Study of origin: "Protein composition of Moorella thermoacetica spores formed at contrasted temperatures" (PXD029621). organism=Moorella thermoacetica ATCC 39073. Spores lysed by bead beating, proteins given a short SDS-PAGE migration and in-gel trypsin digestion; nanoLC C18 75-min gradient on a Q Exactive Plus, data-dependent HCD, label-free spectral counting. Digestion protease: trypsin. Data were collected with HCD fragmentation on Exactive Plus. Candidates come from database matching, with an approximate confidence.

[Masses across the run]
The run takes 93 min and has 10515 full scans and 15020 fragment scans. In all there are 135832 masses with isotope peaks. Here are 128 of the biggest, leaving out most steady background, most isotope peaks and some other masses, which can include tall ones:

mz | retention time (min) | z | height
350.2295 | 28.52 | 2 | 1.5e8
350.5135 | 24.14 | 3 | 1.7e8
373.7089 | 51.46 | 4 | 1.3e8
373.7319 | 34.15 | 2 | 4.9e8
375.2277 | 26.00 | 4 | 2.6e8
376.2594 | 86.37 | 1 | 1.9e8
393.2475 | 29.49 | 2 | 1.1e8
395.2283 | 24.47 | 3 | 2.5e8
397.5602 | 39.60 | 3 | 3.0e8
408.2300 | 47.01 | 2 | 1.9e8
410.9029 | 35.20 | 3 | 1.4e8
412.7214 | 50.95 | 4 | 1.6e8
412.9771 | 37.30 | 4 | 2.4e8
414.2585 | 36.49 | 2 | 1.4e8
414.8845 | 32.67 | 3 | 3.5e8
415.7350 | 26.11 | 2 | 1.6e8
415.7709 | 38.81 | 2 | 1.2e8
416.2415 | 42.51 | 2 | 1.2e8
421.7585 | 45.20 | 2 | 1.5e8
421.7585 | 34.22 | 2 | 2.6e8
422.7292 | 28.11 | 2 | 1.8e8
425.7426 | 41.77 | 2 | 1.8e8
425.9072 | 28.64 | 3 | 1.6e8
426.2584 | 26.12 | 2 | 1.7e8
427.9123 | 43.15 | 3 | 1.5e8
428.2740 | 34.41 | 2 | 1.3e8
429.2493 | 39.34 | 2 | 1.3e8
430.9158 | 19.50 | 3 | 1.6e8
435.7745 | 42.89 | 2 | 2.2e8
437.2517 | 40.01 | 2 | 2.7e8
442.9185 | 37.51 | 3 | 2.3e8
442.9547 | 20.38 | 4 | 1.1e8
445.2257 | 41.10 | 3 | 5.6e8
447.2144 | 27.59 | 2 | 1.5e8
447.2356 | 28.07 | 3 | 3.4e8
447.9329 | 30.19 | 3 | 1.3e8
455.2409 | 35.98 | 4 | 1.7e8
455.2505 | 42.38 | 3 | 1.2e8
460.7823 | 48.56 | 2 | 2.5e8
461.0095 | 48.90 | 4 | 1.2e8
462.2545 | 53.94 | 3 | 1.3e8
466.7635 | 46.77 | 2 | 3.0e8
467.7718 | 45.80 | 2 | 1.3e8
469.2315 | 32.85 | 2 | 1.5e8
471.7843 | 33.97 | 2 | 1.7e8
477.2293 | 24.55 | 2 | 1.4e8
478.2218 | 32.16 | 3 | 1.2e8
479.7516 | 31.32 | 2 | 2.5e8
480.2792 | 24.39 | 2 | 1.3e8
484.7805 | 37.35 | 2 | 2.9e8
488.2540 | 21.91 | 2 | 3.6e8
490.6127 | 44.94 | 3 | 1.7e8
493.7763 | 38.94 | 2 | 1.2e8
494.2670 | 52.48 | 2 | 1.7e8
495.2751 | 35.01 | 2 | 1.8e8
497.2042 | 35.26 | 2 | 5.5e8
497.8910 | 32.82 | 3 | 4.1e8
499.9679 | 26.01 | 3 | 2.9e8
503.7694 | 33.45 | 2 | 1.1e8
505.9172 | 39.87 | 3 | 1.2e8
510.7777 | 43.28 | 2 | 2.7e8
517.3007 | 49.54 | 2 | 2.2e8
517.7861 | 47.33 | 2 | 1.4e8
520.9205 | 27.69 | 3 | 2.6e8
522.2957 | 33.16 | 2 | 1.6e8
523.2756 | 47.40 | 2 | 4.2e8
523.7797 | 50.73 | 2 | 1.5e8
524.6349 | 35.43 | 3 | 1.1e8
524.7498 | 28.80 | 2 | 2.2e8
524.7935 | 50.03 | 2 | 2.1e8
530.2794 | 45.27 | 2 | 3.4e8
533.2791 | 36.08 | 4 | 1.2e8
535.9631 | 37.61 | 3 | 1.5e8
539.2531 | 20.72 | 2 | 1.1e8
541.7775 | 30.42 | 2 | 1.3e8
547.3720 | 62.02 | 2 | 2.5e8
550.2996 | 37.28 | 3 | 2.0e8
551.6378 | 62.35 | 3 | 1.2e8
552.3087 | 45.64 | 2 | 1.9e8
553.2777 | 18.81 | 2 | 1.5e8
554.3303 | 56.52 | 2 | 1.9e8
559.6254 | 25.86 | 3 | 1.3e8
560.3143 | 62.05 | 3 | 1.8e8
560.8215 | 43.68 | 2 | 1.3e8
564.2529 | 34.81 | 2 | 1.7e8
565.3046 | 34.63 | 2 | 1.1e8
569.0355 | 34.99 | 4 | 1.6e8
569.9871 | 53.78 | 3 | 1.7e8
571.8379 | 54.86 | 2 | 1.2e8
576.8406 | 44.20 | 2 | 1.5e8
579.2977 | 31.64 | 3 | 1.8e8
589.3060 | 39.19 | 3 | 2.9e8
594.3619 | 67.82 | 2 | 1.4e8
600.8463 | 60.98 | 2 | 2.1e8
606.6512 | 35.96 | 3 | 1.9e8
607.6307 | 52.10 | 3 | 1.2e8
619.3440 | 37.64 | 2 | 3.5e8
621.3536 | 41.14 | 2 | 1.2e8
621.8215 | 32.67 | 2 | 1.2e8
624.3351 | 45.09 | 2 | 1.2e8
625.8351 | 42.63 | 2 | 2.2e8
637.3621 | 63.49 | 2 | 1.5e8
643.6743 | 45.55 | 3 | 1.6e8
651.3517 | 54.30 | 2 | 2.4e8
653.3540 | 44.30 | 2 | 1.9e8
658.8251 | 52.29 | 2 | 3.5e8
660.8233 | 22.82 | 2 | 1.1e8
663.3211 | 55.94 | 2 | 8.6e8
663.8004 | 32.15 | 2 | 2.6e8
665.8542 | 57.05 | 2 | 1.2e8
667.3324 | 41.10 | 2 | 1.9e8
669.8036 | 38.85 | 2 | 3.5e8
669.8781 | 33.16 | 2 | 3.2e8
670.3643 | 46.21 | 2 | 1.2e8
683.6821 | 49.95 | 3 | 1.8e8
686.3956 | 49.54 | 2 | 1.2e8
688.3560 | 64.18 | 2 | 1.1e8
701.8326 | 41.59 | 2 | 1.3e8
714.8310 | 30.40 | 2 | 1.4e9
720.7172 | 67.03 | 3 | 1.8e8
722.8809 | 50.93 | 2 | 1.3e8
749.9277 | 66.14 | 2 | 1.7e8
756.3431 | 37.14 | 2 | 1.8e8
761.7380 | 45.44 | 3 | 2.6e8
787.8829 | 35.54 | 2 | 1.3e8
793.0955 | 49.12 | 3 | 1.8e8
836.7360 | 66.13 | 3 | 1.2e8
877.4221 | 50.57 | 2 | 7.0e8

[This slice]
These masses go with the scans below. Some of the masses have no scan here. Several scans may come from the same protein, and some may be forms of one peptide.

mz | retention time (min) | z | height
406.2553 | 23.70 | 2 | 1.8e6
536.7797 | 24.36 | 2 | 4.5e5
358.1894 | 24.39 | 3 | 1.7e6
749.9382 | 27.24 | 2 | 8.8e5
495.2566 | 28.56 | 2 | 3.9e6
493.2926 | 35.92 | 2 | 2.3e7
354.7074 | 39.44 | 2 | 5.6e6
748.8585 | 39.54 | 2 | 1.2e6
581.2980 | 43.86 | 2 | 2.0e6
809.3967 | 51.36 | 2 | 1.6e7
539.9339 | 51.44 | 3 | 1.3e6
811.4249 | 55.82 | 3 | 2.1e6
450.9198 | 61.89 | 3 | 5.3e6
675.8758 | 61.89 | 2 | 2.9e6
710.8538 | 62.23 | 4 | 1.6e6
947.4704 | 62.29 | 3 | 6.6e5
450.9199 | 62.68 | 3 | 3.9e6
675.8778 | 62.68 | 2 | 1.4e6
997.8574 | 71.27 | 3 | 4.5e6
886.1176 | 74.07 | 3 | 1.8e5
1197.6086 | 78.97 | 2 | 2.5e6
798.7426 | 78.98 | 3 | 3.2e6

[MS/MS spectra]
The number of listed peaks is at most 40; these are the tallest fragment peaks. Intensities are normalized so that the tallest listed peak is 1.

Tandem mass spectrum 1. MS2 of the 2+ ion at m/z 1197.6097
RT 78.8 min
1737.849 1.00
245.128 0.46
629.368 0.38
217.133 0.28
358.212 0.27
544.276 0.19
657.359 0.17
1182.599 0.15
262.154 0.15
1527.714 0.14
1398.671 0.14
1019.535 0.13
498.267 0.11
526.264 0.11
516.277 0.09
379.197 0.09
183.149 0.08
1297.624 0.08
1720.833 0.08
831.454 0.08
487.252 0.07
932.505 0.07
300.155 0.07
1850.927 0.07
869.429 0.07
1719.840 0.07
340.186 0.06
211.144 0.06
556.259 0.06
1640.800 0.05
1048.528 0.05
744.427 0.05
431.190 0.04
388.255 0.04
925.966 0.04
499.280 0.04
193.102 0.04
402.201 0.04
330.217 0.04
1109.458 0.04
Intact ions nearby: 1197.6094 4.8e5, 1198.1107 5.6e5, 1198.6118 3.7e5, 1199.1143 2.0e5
Fragment matches: {"1737.849": "y15", "245.128": "internal PF", "629.368": "a6", "217.133": "internal PF-CO", "358.212": "internal LPF", "544.276": "b5", "657.359": "b6", "1182.599": "y10", "1527.714": "y13", "1398.671": "y12", "1019.535": "y9", "526.264": "b5-H2O", "516.277": "a5", "379.197": "b4-H2O", "183.149": "internal LP-CO", "1297.624": "y11", "1720.833": "y15-NH3", "831.454": "y7", "932.505": "y8", "300.155": "b3", "1850.927": "y16", "869.429": "y15++", "1719.840": "y15-H2O", "340.186": "internal PIE", "211.144": "internal LP", "556.259": "internal PIETD", "1640.800": "y14", "744.427": "y6", "388.255": "y3", "925.966": "y16++"}
Call: EGLPFLPIETDYSTSDLQQLK
ID confidence: almost certain
Source protein: 2-hydroxyglutaryl-CoA dehydratase, D-component (Moth_1446, Q2RII3)

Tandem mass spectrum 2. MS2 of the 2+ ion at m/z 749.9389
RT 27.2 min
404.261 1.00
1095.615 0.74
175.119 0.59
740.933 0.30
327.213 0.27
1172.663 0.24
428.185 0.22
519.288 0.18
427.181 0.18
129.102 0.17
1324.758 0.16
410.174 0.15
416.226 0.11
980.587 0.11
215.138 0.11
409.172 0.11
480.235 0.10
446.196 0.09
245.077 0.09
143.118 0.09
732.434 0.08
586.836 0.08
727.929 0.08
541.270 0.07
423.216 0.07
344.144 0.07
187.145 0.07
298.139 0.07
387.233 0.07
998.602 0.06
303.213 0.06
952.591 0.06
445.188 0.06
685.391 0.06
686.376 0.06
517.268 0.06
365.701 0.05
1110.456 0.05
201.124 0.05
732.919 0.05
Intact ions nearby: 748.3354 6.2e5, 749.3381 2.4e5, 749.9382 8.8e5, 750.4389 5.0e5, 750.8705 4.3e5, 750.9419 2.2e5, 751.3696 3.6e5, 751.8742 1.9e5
Fragment matches: none
Call: unassigned

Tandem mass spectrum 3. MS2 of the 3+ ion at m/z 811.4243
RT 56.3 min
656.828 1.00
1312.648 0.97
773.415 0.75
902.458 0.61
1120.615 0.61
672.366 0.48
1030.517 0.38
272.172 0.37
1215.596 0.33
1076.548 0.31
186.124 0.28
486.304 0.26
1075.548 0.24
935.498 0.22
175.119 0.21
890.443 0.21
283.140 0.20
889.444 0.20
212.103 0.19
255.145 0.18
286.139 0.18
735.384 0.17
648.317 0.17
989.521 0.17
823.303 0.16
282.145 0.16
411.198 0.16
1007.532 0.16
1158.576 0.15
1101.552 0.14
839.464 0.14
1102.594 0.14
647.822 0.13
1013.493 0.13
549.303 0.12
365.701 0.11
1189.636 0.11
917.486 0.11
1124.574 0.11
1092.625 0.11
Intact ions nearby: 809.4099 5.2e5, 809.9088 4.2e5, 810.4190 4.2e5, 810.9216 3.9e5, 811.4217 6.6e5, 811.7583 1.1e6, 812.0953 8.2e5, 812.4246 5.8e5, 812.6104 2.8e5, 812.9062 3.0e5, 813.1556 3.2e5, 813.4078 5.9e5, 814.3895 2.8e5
Fragment matches: {"656.828": "y13++", "1312.648": "y13", "773.415": "y7", "902.458": "y8", "1120.615": "b11", "672.366": "y6", "1030.517": "y9", "272.172": "y2", "1215.596": "y12", "186.124": "b2", "486.304": "y4", "1075.548": "y21++", "175.119": "y1", "283.140": "internal PGGA", "212.103": "internal PGG", "255.145": "y2-NH3", "648.317": "y13-NH3++", "989.521": "b10-H2O", "282.145": "internal PPS", "411.198": "internal PGGAQ", "1007.532": "b10", "1158.576": "y11", "1101.552": "y10", "647.822": "y13-H2O++", "1013.493": "y9-NH3", "549.303": "internal PPSPGL", "1092.625": "a11"}
Call: GKPPSPGLWSLPGGAQETGETLPR
ID confidence: almost certain
Source protein: NUDIX hydrolase (Moth_0598, Q2RKW1)

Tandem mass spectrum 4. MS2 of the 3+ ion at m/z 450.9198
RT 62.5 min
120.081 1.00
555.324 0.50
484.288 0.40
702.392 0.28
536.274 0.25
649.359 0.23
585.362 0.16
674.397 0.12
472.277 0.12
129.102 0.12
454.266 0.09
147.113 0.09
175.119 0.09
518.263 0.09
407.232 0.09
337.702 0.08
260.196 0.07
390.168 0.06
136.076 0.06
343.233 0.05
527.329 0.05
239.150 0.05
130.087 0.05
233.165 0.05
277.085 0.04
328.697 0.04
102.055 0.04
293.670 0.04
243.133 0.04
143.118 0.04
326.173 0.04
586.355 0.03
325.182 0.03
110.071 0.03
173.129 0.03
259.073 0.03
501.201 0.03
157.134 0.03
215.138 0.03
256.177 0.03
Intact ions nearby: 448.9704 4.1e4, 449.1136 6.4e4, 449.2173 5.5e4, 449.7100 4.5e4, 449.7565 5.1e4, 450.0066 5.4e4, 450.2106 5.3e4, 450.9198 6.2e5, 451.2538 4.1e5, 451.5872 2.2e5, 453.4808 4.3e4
Fragment matches: {"120.081": "b2-NH3++", "555.324": "b5", "484.288": "b4", "702.392": "b6", "536.274": "y4", "649.359": "y5", "585.362": "y5-CH4SO", "674.397": "a6", "472.277": "y4-CH4SO", "129.102": "y1-H2O", "147.113": "y1", "518.263": "y4-H2O", "407.232": "y3", "260.196": "y2", "390.168": "internal LEM[Oxidation]", "343.233": "y3-CH4SO", "527.329": "a5", "239.150": "b2-NH3", "130.087": "y1-NH3", "277.085": "internal EM[Oxidation]", "102.055": "E immonium", "243.133": "internal LE", "325.182": "y5++", "259.073": "internal EM[Oxidation]-H2O", "215.138": "internal LE-CO", "256.177": "b2"}
Call: VRIDAFLEM[Oxidation]IK
ID confidence: almost certain
Source protein: 2-hydroxyglutaryl-CoA dehydratase, D-component (Moth_1446, Q2RII3)

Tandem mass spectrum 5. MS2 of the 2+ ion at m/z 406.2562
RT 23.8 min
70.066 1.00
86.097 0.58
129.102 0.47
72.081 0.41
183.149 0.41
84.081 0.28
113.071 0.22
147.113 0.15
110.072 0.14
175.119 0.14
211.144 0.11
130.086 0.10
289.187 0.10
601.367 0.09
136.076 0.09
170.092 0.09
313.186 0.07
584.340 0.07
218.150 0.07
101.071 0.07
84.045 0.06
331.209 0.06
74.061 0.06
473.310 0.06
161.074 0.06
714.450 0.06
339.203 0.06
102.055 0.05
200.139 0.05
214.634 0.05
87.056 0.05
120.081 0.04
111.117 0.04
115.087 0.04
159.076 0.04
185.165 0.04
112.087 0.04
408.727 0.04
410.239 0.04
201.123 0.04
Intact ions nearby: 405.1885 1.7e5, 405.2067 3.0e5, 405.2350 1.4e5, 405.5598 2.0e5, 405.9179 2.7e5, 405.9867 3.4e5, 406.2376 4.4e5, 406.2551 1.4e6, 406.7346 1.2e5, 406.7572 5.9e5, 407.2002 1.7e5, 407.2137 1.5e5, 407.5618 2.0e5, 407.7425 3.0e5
Fragment matches: {"70.066": "P immonium", "86.097": "L/I immonium", "129.102": "y1-H2O", "183.149": "a2", "84.081": "K-NH3 immonium", "147.113": "y1", "211.144": "b2", "130.086": "y1-NH3", "289.187": "y3", "601.367": "y6", "313.186": "internal LQA", "584.340": "y6-NH3", "218.150": "y2", "101.071": "Q immonium", "84.045": "Q-NH3 immonium", "473.310": "y5", "714.450": "y7", "339.203": "b3", "200.139": "y2-H2O", "410.239": "b4", "201.123": "y2-NH3"}
Call: PLQAIAAK
ID confidence: almost certain
Source protein: 2-hydroxyglutaryl-CoA dehydratase, D-component (Moth_1446, Q2RII3)

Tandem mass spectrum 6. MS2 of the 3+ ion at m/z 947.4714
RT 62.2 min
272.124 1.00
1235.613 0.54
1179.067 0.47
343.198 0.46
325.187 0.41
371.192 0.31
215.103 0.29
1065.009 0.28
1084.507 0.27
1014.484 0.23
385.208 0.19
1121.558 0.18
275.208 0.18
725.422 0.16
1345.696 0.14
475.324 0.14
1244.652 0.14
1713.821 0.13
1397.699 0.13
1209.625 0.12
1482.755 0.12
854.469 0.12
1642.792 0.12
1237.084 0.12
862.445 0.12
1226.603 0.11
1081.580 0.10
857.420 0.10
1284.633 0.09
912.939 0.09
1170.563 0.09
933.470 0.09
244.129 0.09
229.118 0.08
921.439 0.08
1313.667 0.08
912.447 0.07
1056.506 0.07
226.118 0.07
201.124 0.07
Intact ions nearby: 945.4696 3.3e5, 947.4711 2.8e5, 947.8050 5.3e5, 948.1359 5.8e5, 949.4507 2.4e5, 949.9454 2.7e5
Fragment matches: {"272.124": "b3", "1235.613": "y20++", "1179.067": "y19++", "343.198": "a4", "371.192": "b4", "215.103": "b2", "1065.009": "y17++", "1014.484": "y16++", "385.208": "internal DGVI", "1121.558": "y18++", "275.208": "y2", "725.422": "y6", "1345.696": "y11", "475.324": "y4", "1244.652": "y10", "1713.821": "y14", "1482.755": "y12", "854.469": "y7", "1642.792": "y13", "1226.603": "y20-H2O++", "1081.580": "y9", "857.420": "y14++", "912.939": "y15-NH3++", "1170.563": "y19-NH3++", "244.129": "a3", "229.118": "internal ID", "921.439": "y15++", "1313.667": "y22++", "912.447": "y15-H2O++", "1056.506": "y17-NH3++", "201.124": "internal SI"}
Call: VDGVIDLTWQAC[Carbamidomethyl]HTYNIESYSIKK
ID confidence: almost certain
Source protein: 2-hydroxyglutaryl-CoA dehydratase, D-component (Moth_1446, Q2RII3)

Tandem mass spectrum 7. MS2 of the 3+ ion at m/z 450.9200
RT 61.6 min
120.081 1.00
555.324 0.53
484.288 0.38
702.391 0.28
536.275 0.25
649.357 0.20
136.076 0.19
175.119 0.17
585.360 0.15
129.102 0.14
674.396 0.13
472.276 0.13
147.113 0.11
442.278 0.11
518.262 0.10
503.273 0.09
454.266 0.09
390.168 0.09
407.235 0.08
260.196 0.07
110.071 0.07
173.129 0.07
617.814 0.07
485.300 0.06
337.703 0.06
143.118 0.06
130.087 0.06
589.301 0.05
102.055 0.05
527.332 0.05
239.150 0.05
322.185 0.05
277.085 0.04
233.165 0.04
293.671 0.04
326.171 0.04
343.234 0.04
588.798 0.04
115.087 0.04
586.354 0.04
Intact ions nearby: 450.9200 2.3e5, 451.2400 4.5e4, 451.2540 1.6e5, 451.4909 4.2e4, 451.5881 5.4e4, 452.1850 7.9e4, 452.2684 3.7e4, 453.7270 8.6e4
The same precursor as scan 4. The peaks in common include that scan's b4, b5, b6, y1, y2, y3, y4 and y5.
Fragment matches: {"120.081": "b2-NH3++", "555.324": "b5", "484.288": "b4", "702.391": "b6", "536.275": "y4", "649.357": "y5", "585.360": "y5-CH4SO", "129.102": "y1-H2O", "674.396": "a6", "472.276": "y4-CH4SO", "147.113": "y1", "518.262": "y4-H2O", "390.168": "internal LEM[Oxidation]", "407.235": "y3", "260.196": "y2", "130.087": "y1-NH3", "102.055": "E immonium", "527.332": "a5", "239.150": "b2-NH3", "277.085": "internal EM[Oxidation]", "343.234": "y3-CH4SO"}
Call: VRIDAFLEM[Oxidation]IK
ID confidence: almost certain
Source protein: 2-hydroxyglutaryl-CoA dehydratase, D-component (Moth_1446, Q2RII3)

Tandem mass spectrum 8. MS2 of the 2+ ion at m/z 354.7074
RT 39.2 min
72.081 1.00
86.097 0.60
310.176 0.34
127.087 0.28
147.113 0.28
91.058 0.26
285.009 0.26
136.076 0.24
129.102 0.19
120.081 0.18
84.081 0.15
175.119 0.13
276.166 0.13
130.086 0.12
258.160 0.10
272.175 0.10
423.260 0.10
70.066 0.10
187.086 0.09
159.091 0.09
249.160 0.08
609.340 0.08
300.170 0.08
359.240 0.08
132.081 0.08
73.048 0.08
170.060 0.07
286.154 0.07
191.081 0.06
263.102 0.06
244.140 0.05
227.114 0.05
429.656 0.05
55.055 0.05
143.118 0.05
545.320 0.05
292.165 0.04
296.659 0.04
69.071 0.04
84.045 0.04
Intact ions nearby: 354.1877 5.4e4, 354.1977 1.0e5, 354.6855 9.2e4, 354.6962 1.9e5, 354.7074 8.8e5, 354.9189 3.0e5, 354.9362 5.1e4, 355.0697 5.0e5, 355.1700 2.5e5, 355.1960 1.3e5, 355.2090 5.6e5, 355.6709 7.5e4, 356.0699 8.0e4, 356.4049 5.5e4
Fragment matches: none
Call: no confident match

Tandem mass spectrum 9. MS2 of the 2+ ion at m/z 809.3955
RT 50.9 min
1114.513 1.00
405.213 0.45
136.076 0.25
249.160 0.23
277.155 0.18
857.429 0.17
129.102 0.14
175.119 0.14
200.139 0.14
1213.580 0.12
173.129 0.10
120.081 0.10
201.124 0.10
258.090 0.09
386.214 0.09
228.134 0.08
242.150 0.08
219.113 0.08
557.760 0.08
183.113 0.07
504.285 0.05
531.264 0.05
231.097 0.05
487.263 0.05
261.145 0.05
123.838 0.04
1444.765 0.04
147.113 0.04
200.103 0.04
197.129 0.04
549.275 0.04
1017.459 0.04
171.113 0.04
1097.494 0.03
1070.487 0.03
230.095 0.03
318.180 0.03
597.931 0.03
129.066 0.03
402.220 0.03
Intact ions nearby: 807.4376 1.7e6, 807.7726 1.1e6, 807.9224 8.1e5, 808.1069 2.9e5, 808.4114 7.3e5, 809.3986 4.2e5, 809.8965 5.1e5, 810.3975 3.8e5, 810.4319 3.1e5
Fragment matches: {"1114.513": "y9", "405.213": "b3", "136.076": "Y immonium", "249.160": "a2", "277.155": "b2", "857.429": "y7", "175.119": "y1", "200.139": "internal QV-CO", "1213.580": "y10", "258.090": "internal PC[Carbamidomethyl]", "386.214": "y3", "228.134": "internal QV", "242.150": "internal LQ", "557.760": "y9++", "504.285": "b4", "487.263": "y4", "197.129": "internal VP", "1017.459": "y8", "1097.494": "y9-NH3", "230.095": "internal PC[Carbamidomethyl]-CO"}
Call: YLQVPC[Carbamidomethyl]PC[Carbamidomethyl]LTPNR
ID confidence: almost certain
Source protein: 2-hydroxyglutaryl-CoA dehydratase, D-component (Moth_1446, Q2RII3)

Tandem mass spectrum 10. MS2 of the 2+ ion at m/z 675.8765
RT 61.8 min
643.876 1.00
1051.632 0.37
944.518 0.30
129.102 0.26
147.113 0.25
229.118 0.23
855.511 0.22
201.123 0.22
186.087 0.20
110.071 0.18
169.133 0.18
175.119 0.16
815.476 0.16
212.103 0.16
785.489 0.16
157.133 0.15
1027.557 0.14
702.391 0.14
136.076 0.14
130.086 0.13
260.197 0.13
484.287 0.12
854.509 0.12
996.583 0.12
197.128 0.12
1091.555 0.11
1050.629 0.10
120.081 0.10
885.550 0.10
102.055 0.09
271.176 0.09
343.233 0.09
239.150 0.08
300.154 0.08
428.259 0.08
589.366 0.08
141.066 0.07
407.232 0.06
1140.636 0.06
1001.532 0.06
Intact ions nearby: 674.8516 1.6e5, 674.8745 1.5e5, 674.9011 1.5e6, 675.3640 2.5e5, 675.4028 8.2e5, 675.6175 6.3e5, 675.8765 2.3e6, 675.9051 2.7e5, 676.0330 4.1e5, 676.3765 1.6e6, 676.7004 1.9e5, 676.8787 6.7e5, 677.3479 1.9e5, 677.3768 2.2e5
Same neutral mass as scan 7, in a different charge state and at about the same time. The peaks in common include that scan's b4, b6, y1, y2 and y3.
Fragment matches: {"643.876": "precursor-CH4SO++", "944.518": "b8", "129.102": "y1-H2O", "147.113": "y1", "815.476": "b7", "1027.557": "b9-CH4SO", "702.391": "b6", "130.086": "y1-NH3", "260.197": "y2", "484.287": "b4", "1091.555": "b9", "120.081": "F immonium", "102.055": "E immonium", "343.233": "y3-CH4SO", "239.150": "b2-NH3", "300.154": "internal IDA", "407.232": "y3", "1140.636": "b10-CH4SO"}
Call: VRIDAFLEM[Oxidation]IK
ID confidence: almost certain
Source protein: 2-hydroxyglutaryl-CoA dehydratase, D-component (Moth_1446, Q2RII3)

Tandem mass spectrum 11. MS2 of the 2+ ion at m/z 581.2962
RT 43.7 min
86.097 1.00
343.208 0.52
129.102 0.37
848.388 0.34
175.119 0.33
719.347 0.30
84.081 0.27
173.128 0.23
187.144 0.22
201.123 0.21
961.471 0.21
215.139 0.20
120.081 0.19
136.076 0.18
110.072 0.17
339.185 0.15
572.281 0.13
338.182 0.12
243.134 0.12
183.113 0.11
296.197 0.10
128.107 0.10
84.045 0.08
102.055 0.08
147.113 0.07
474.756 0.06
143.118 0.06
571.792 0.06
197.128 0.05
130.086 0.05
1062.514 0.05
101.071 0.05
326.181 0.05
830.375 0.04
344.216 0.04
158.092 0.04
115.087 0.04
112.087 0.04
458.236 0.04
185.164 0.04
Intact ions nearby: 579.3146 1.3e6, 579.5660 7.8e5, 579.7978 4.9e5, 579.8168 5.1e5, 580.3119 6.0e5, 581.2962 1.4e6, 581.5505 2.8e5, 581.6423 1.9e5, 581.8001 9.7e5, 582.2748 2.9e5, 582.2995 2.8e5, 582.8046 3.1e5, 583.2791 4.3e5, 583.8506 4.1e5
Fragment matches: {"86.097": "L/I immonium", "343.208": "y3", "848.388": "y7", "175.119": "y1", "719.347": "y6", "173.128": "a2", "187.144": "internal TI-CO", "201.123": "b2", "961.471": "y8", "215.139": "internal TI", "120.081": "F immonium", "572.281": "y5", "243.134": "internal IE", "183.113": "b2-H2O", "296.197": "b3-H2O", "84.045": "E-H2O immonium", "102.055": "E immonium", "197.128": "internal TI-H2O", "1062.514": "y9", "326.181": "y3-NH3", "830.375": "y7-H2O", "158.092": "y1-NH3", "112.087": "R-NH3 immonium", "458.236": "y4"}
Call: VTIEFNDPAR
ID confidence: almost certain
Source protein: D-aminopeptidase DppA, Metallo peptidase, MEROPS family M55 (Moth_1265, Q2RJ10)

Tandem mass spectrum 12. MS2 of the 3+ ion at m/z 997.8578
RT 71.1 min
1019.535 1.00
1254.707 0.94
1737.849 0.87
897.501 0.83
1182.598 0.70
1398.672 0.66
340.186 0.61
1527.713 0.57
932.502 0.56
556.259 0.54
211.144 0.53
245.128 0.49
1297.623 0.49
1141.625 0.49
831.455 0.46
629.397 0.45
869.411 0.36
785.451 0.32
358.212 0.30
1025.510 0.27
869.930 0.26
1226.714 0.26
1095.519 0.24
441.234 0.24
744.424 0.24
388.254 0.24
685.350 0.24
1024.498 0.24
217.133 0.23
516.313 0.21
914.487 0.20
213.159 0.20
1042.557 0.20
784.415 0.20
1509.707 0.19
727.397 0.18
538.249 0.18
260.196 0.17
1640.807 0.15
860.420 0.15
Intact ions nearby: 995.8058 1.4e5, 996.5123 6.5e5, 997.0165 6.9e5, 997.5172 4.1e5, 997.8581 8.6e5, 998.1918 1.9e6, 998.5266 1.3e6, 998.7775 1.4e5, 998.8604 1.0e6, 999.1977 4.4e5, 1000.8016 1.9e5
Relative to scan 1, this peptide measures about 597.35 Da heavier. Recurring here: that scan's y8, y9, y10, y11, y12, y13, y14 and y15. Shifted by that mass: scan 1's b3 to 897.501 (b8 here), b5 to 1141.625 (b10 here), b6 to 1254.707 (b11 here).
Fragment matches: {"1019.535": "y9", "1254.707": "b11", "1737.849": "y15", "897.501": "b8", "1182.598": "y10", "1398.672": "y12", "340.186": "internal PIE", "1527.713": "y13", "932.502": "y8", "556.259": "internal PIETD", "211.144": "internal LP", "245.128": "internal PF", "1297.623": "y11", "1141.625": "b10", "831.455": "y7", "629.397": "y5", "358.212": "internal LPF", "1226.714": "a11", "441.234": "internal PIET", "744.424": "y6", "388.254": "y3", "217.133": "internal PF-CO", "516.313": "y4", "914.487": "y8-H2O", "213.159": "b2", "784.415": "b7", "1509.707": "y13-H2O", "727.397": "b6", "260.196": "y2", "1640.807": "y14", "860.420": "y15-H2O++"}
Call: LVQEKEGLPFLPIETDYSTSDLQQLK
ID confidence: almost certain
Source protein: 2-hydroxyglutaryl-CoA dehydratase, D-component (Moth_1446, Q2RII3)

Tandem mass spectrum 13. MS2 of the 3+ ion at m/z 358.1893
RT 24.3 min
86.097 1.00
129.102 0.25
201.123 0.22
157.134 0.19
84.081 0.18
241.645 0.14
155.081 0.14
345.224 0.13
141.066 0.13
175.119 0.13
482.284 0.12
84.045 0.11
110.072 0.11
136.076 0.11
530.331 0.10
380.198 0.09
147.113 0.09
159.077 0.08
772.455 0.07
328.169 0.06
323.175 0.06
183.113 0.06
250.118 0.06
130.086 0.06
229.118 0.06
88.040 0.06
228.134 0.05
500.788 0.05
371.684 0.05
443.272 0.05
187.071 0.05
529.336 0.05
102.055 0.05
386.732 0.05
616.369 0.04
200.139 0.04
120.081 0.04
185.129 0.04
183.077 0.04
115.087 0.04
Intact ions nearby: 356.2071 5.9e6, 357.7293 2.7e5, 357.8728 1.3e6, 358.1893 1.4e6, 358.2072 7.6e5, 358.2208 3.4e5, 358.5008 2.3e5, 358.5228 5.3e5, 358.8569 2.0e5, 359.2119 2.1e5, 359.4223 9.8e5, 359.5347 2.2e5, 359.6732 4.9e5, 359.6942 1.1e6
Fragment matches: {"86.097": "L/I immonium", "157.134": "internal AL-CO", "241.645": "y4++", "345.224": "y3", "175.119": "y1", "482.284": "y4", "84.045": "E-H2O immonium", "110.072": "H immonium", "136.076": "Y immonium", "380.198": "y6++", "323.175": "y5++", "228.134": "internal LN", "371.684": "y6-NH3++", "102.055": "a1", "200.139": "internal LN-CO", "185.129": "internal AL", "183.077": "b2-H2O"}
Call: EALNYHAVR
ID confidence: almost certain
Source protein: D-aminopeptidase DppA, Metallo peptidase, MEROPS family M55 (Moth_1265, Q2RJ10)

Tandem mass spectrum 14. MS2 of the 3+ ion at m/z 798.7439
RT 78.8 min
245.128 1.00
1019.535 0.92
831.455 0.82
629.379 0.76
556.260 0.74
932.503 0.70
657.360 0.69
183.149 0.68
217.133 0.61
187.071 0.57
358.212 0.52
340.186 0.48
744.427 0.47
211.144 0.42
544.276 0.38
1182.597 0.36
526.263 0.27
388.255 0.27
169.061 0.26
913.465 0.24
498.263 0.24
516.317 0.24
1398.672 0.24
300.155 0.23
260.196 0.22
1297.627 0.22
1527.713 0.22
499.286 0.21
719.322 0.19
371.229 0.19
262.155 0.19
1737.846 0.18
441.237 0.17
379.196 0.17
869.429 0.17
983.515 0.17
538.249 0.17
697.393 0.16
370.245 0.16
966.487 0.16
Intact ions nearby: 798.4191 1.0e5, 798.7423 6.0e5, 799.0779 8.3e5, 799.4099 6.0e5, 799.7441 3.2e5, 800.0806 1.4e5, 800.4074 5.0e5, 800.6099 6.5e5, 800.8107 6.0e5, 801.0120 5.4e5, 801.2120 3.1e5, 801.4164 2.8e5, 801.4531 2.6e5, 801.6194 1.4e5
The same neutral mass as scan 1, in a different charge state and at about the same time. Shared peaks include that scan's y8, y9, y10, y11, y12, y13, y15 and y15++.
Fragment matches: {"245.128": "internal PF", "1019.535": "y9", "831.455": "y7", "556.260": "internal PIETD", "932.503": "y8", "657.360": "b6", "183.149": "internal LP-CO", "217.133": "internal PF-CO", "187.071": "b2", "358.212": "internal LPF", "340.186": "internal PIE", "744.427": "y6", "211.144": "internal LP", "544.276": "b5", "1182.597": "y10", "526.263": "b5-H2O", "388.255": "y3", "169.061": "b2-H2O", "516.317": "y4", "1398.672": "y12", "300.155": "b3", "260.196": "y2", "1297.627": "y11", "1527.713": "y13", "499.286": "y4-NH3", "719.322": "internal PIETDY", "371.229": "y3-NH3", "1737.846": "y15", "441.237": "internal PIET", "379.196": "b4-H2O", "869.429": "y15++", "697.393": "internal PFLPIE", "370.245": "y3-H2O"}
Call: EGLPFLPIETDYSTSDLQQLK
ID confidence: almost certain
Source protein: 2-hydroxyglutaryl-CoA dehydratase, D-component (Moth_1446, Q2RII3)

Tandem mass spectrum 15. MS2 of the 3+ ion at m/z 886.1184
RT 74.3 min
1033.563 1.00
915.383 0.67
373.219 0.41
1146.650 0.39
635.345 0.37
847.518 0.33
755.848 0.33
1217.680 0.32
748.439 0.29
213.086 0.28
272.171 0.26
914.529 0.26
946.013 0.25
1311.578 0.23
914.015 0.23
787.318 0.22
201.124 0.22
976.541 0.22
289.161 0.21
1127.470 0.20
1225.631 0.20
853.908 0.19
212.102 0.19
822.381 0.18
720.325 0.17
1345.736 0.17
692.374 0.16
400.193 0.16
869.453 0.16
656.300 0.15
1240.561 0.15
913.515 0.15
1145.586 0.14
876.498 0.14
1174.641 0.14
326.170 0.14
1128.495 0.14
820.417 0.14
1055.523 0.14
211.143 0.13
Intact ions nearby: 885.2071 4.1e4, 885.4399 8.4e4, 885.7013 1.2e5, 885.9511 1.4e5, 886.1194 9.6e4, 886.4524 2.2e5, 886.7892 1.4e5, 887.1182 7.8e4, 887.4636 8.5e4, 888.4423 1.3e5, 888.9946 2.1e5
Fragment matches: {"1033.563": "y9", "915.383": "b8", "373.219": "y3", "1146.650": "y10", "635.345": "y5", "847.518": "y7", "755.848": "b14++", "1217.680": "y11", "748.439": "y6", "213.086": "internal PD", "272.171": "y2", "1311.578": "b12", "787.318": "b7", "201.124": "internal VT", "976.541": "y8", "1127.470": "b10", "720.325": "b13++", "1345.736": "y12", "400.193": "b3", "656.300": "b12++", "1240.561": "b11", "326.170": "internal PDL"}
Call: RQDGSQDQPDLAQALGEVIYVTPR
ID confidence: almost certain
Source protein: PhoH-like protein (Moth_0593, Q2RKW6)

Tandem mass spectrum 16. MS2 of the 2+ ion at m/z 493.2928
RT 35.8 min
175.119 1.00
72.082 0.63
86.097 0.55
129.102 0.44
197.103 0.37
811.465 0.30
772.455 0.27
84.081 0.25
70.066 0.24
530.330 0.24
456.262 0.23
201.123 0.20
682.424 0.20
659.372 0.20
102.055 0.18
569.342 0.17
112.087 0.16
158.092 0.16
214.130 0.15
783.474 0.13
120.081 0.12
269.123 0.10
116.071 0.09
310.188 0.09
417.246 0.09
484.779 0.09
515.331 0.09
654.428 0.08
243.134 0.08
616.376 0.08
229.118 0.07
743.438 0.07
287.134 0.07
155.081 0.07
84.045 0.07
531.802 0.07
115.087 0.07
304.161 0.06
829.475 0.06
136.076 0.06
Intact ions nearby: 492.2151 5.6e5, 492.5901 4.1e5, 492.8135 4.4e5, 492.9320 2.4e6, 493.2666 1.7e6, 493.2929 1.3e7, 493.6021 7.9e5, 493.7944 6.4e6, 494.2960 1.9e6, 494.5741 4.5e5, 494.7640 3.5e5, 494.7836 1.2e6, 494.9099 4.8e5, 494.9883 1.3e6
Fragment matches: {"175.119": "y1", "86.097": "L/I immonium", "197.103": "b2-NH3", "811.465": "b7", "772.455": "y6", "530.330": "y4", "682.424": "b6", "659.372": "y5", "102.055": "E immonium", "569.342": "b5", "112.087": "R-NH3 immonium", "158.092": "y1-NH3", "214.130": "b2", "783.474": "a7", "310.188": "b3-NH3", "417.246": "y3", "484.779": "precursor-NH3++", "654.428": "a6", "243.134": "internal LE", "287.134": "y2-NH3", "84.045": "E-H2O immonium", "304.161": "y2"}
Call: GRLELLER
ID confidence: almost certain
Source protein: 2-hydroxyglutaryl-CoA dehydratase, D-component (Moth_1446, Q2RII3)

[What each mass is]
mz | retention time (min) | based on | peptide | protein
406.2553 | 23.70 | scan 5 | PLQAIAAK | 2-hydroxyglutaryl-CoA dehydratase, D-component (Q2RII3)
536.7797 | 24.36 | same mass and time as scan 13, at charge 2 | EALNYHAVR | D-aminopeptidase DppA, Metallo peptidase, MEROPS family M55 (Q2RJ10)
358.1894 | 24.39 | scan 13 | EALNYHAVR | D-aminopeptidase DppA, Metallo peptidase, MEROPS family M55 (Q2RJ10)
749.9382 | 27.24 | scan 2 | no label | -
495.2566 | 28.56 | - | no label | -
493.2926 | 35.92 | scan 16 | GRLELLER | 2-hydroxyglutaryl-CoA dehydratase, D-component (Q2RII3)
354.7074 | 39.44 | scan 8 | no label | -
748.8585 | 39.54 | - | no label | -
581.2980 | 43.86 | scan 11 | VTIEFNDPAR | D-aminopeptidase DppA, Metallo peptidase, MEROPS family M55 (Q2RJ10)
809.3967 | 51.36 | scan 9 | YLQVPC[Carbamidomethyl]PC[Carbamidomethyl]LTPNR | 2-hydroxyglutaryl-CoA dehydratase, D-component (Q2RII3)
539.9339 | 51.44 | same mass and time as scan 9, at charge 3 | YLQVPC[Carbamidomethyl]PC[Carbamidomethyl]LTPNR | 2-hydroxyglutaryl-CoA dehydratase, D-component (Q2RII3)
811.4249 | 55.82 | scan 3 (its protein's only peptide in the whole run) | GKPPSPGLWSLPGGAQETGETLPR | NUDIX hydrolase (Q2RKW1) (rests on one peptide)
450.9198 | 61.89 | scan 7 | VRIDAFLEM[Oxidation]IK | 2-hydroxyglutaryl-CoA dehydratase, D-component (Q2RII3)
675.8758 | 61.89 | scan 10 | VRIDAFLEM[Oxidation]IK | 2-hydroxyglutaryl-CoA dehydratase, D-component (Q2RII3)
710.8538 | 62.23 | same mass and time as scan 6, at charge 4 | VDGVIDLTWQAC[Carbamidomethyl]HTYNIESYSIKK | 2-hydroxyglutaryl-CoA dehydratase, D-component (Q2RII3)
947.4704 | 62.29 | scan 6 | VDGVIDLTWQAC[Carbamidomethyl]HTYNIESYSIKK | 2-hydroxyglutaryl-CoA dehydratase, D-component (Q2RII3)
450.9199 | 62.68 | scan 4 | VRIDAFLEM[Oxidation]IK | 2-hydroxyglutaryl-CoA dehydratase, D-component (Q2RII3)
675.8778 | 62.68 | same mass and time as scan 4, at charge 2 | VRIDAFLEM[Oxidation]IK | 2-hydroxyglutaryl-CoA dehydratase, D-component (Q2RII3)
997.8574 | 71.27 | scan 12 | LVQEKEGLPFLPIETDYSTSDLQQLK | 2-hydroxyglutaryl-CoA dehydratase, D-component (Q2RII3)
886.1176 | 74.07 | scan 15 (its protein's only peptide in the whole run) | RQDGSQDQPDLAQALGEVIYVTPR | PhoH-like protein (Q2RKW6) (rests on one peptide)
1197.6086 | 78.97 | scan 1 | EGLPFLPIETDYSTSDLQQLK | 2-hydroxyglutaryl-CoA dehydratase, D-component (Q2RII3)
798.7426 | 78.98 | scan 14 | EGLPFLPIETDYSTSDLQQLK | 2-hydroxyglutaryl-CoA dehydratase, D-component (Q2RII3)

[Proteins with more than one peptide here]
- Scans 1, 4, 5, 6, 7, 9, 10, 12, 14 and 16: 7 peptides of 2-hydroxyglutaryl-CoA dehydratase, D-component (Moth_1446, Q2RII3). These scans cover residues 286-314 and 321-381 of its 381 residues.
- Scans 11 and 13: 2 peptides of D-aminopeptidase DppA, Metallo peptidase, MEROPS family M55 (Moth_1265, Q2RJ10). These scans cover residues 177-185 and 220-229 of its 271 residues.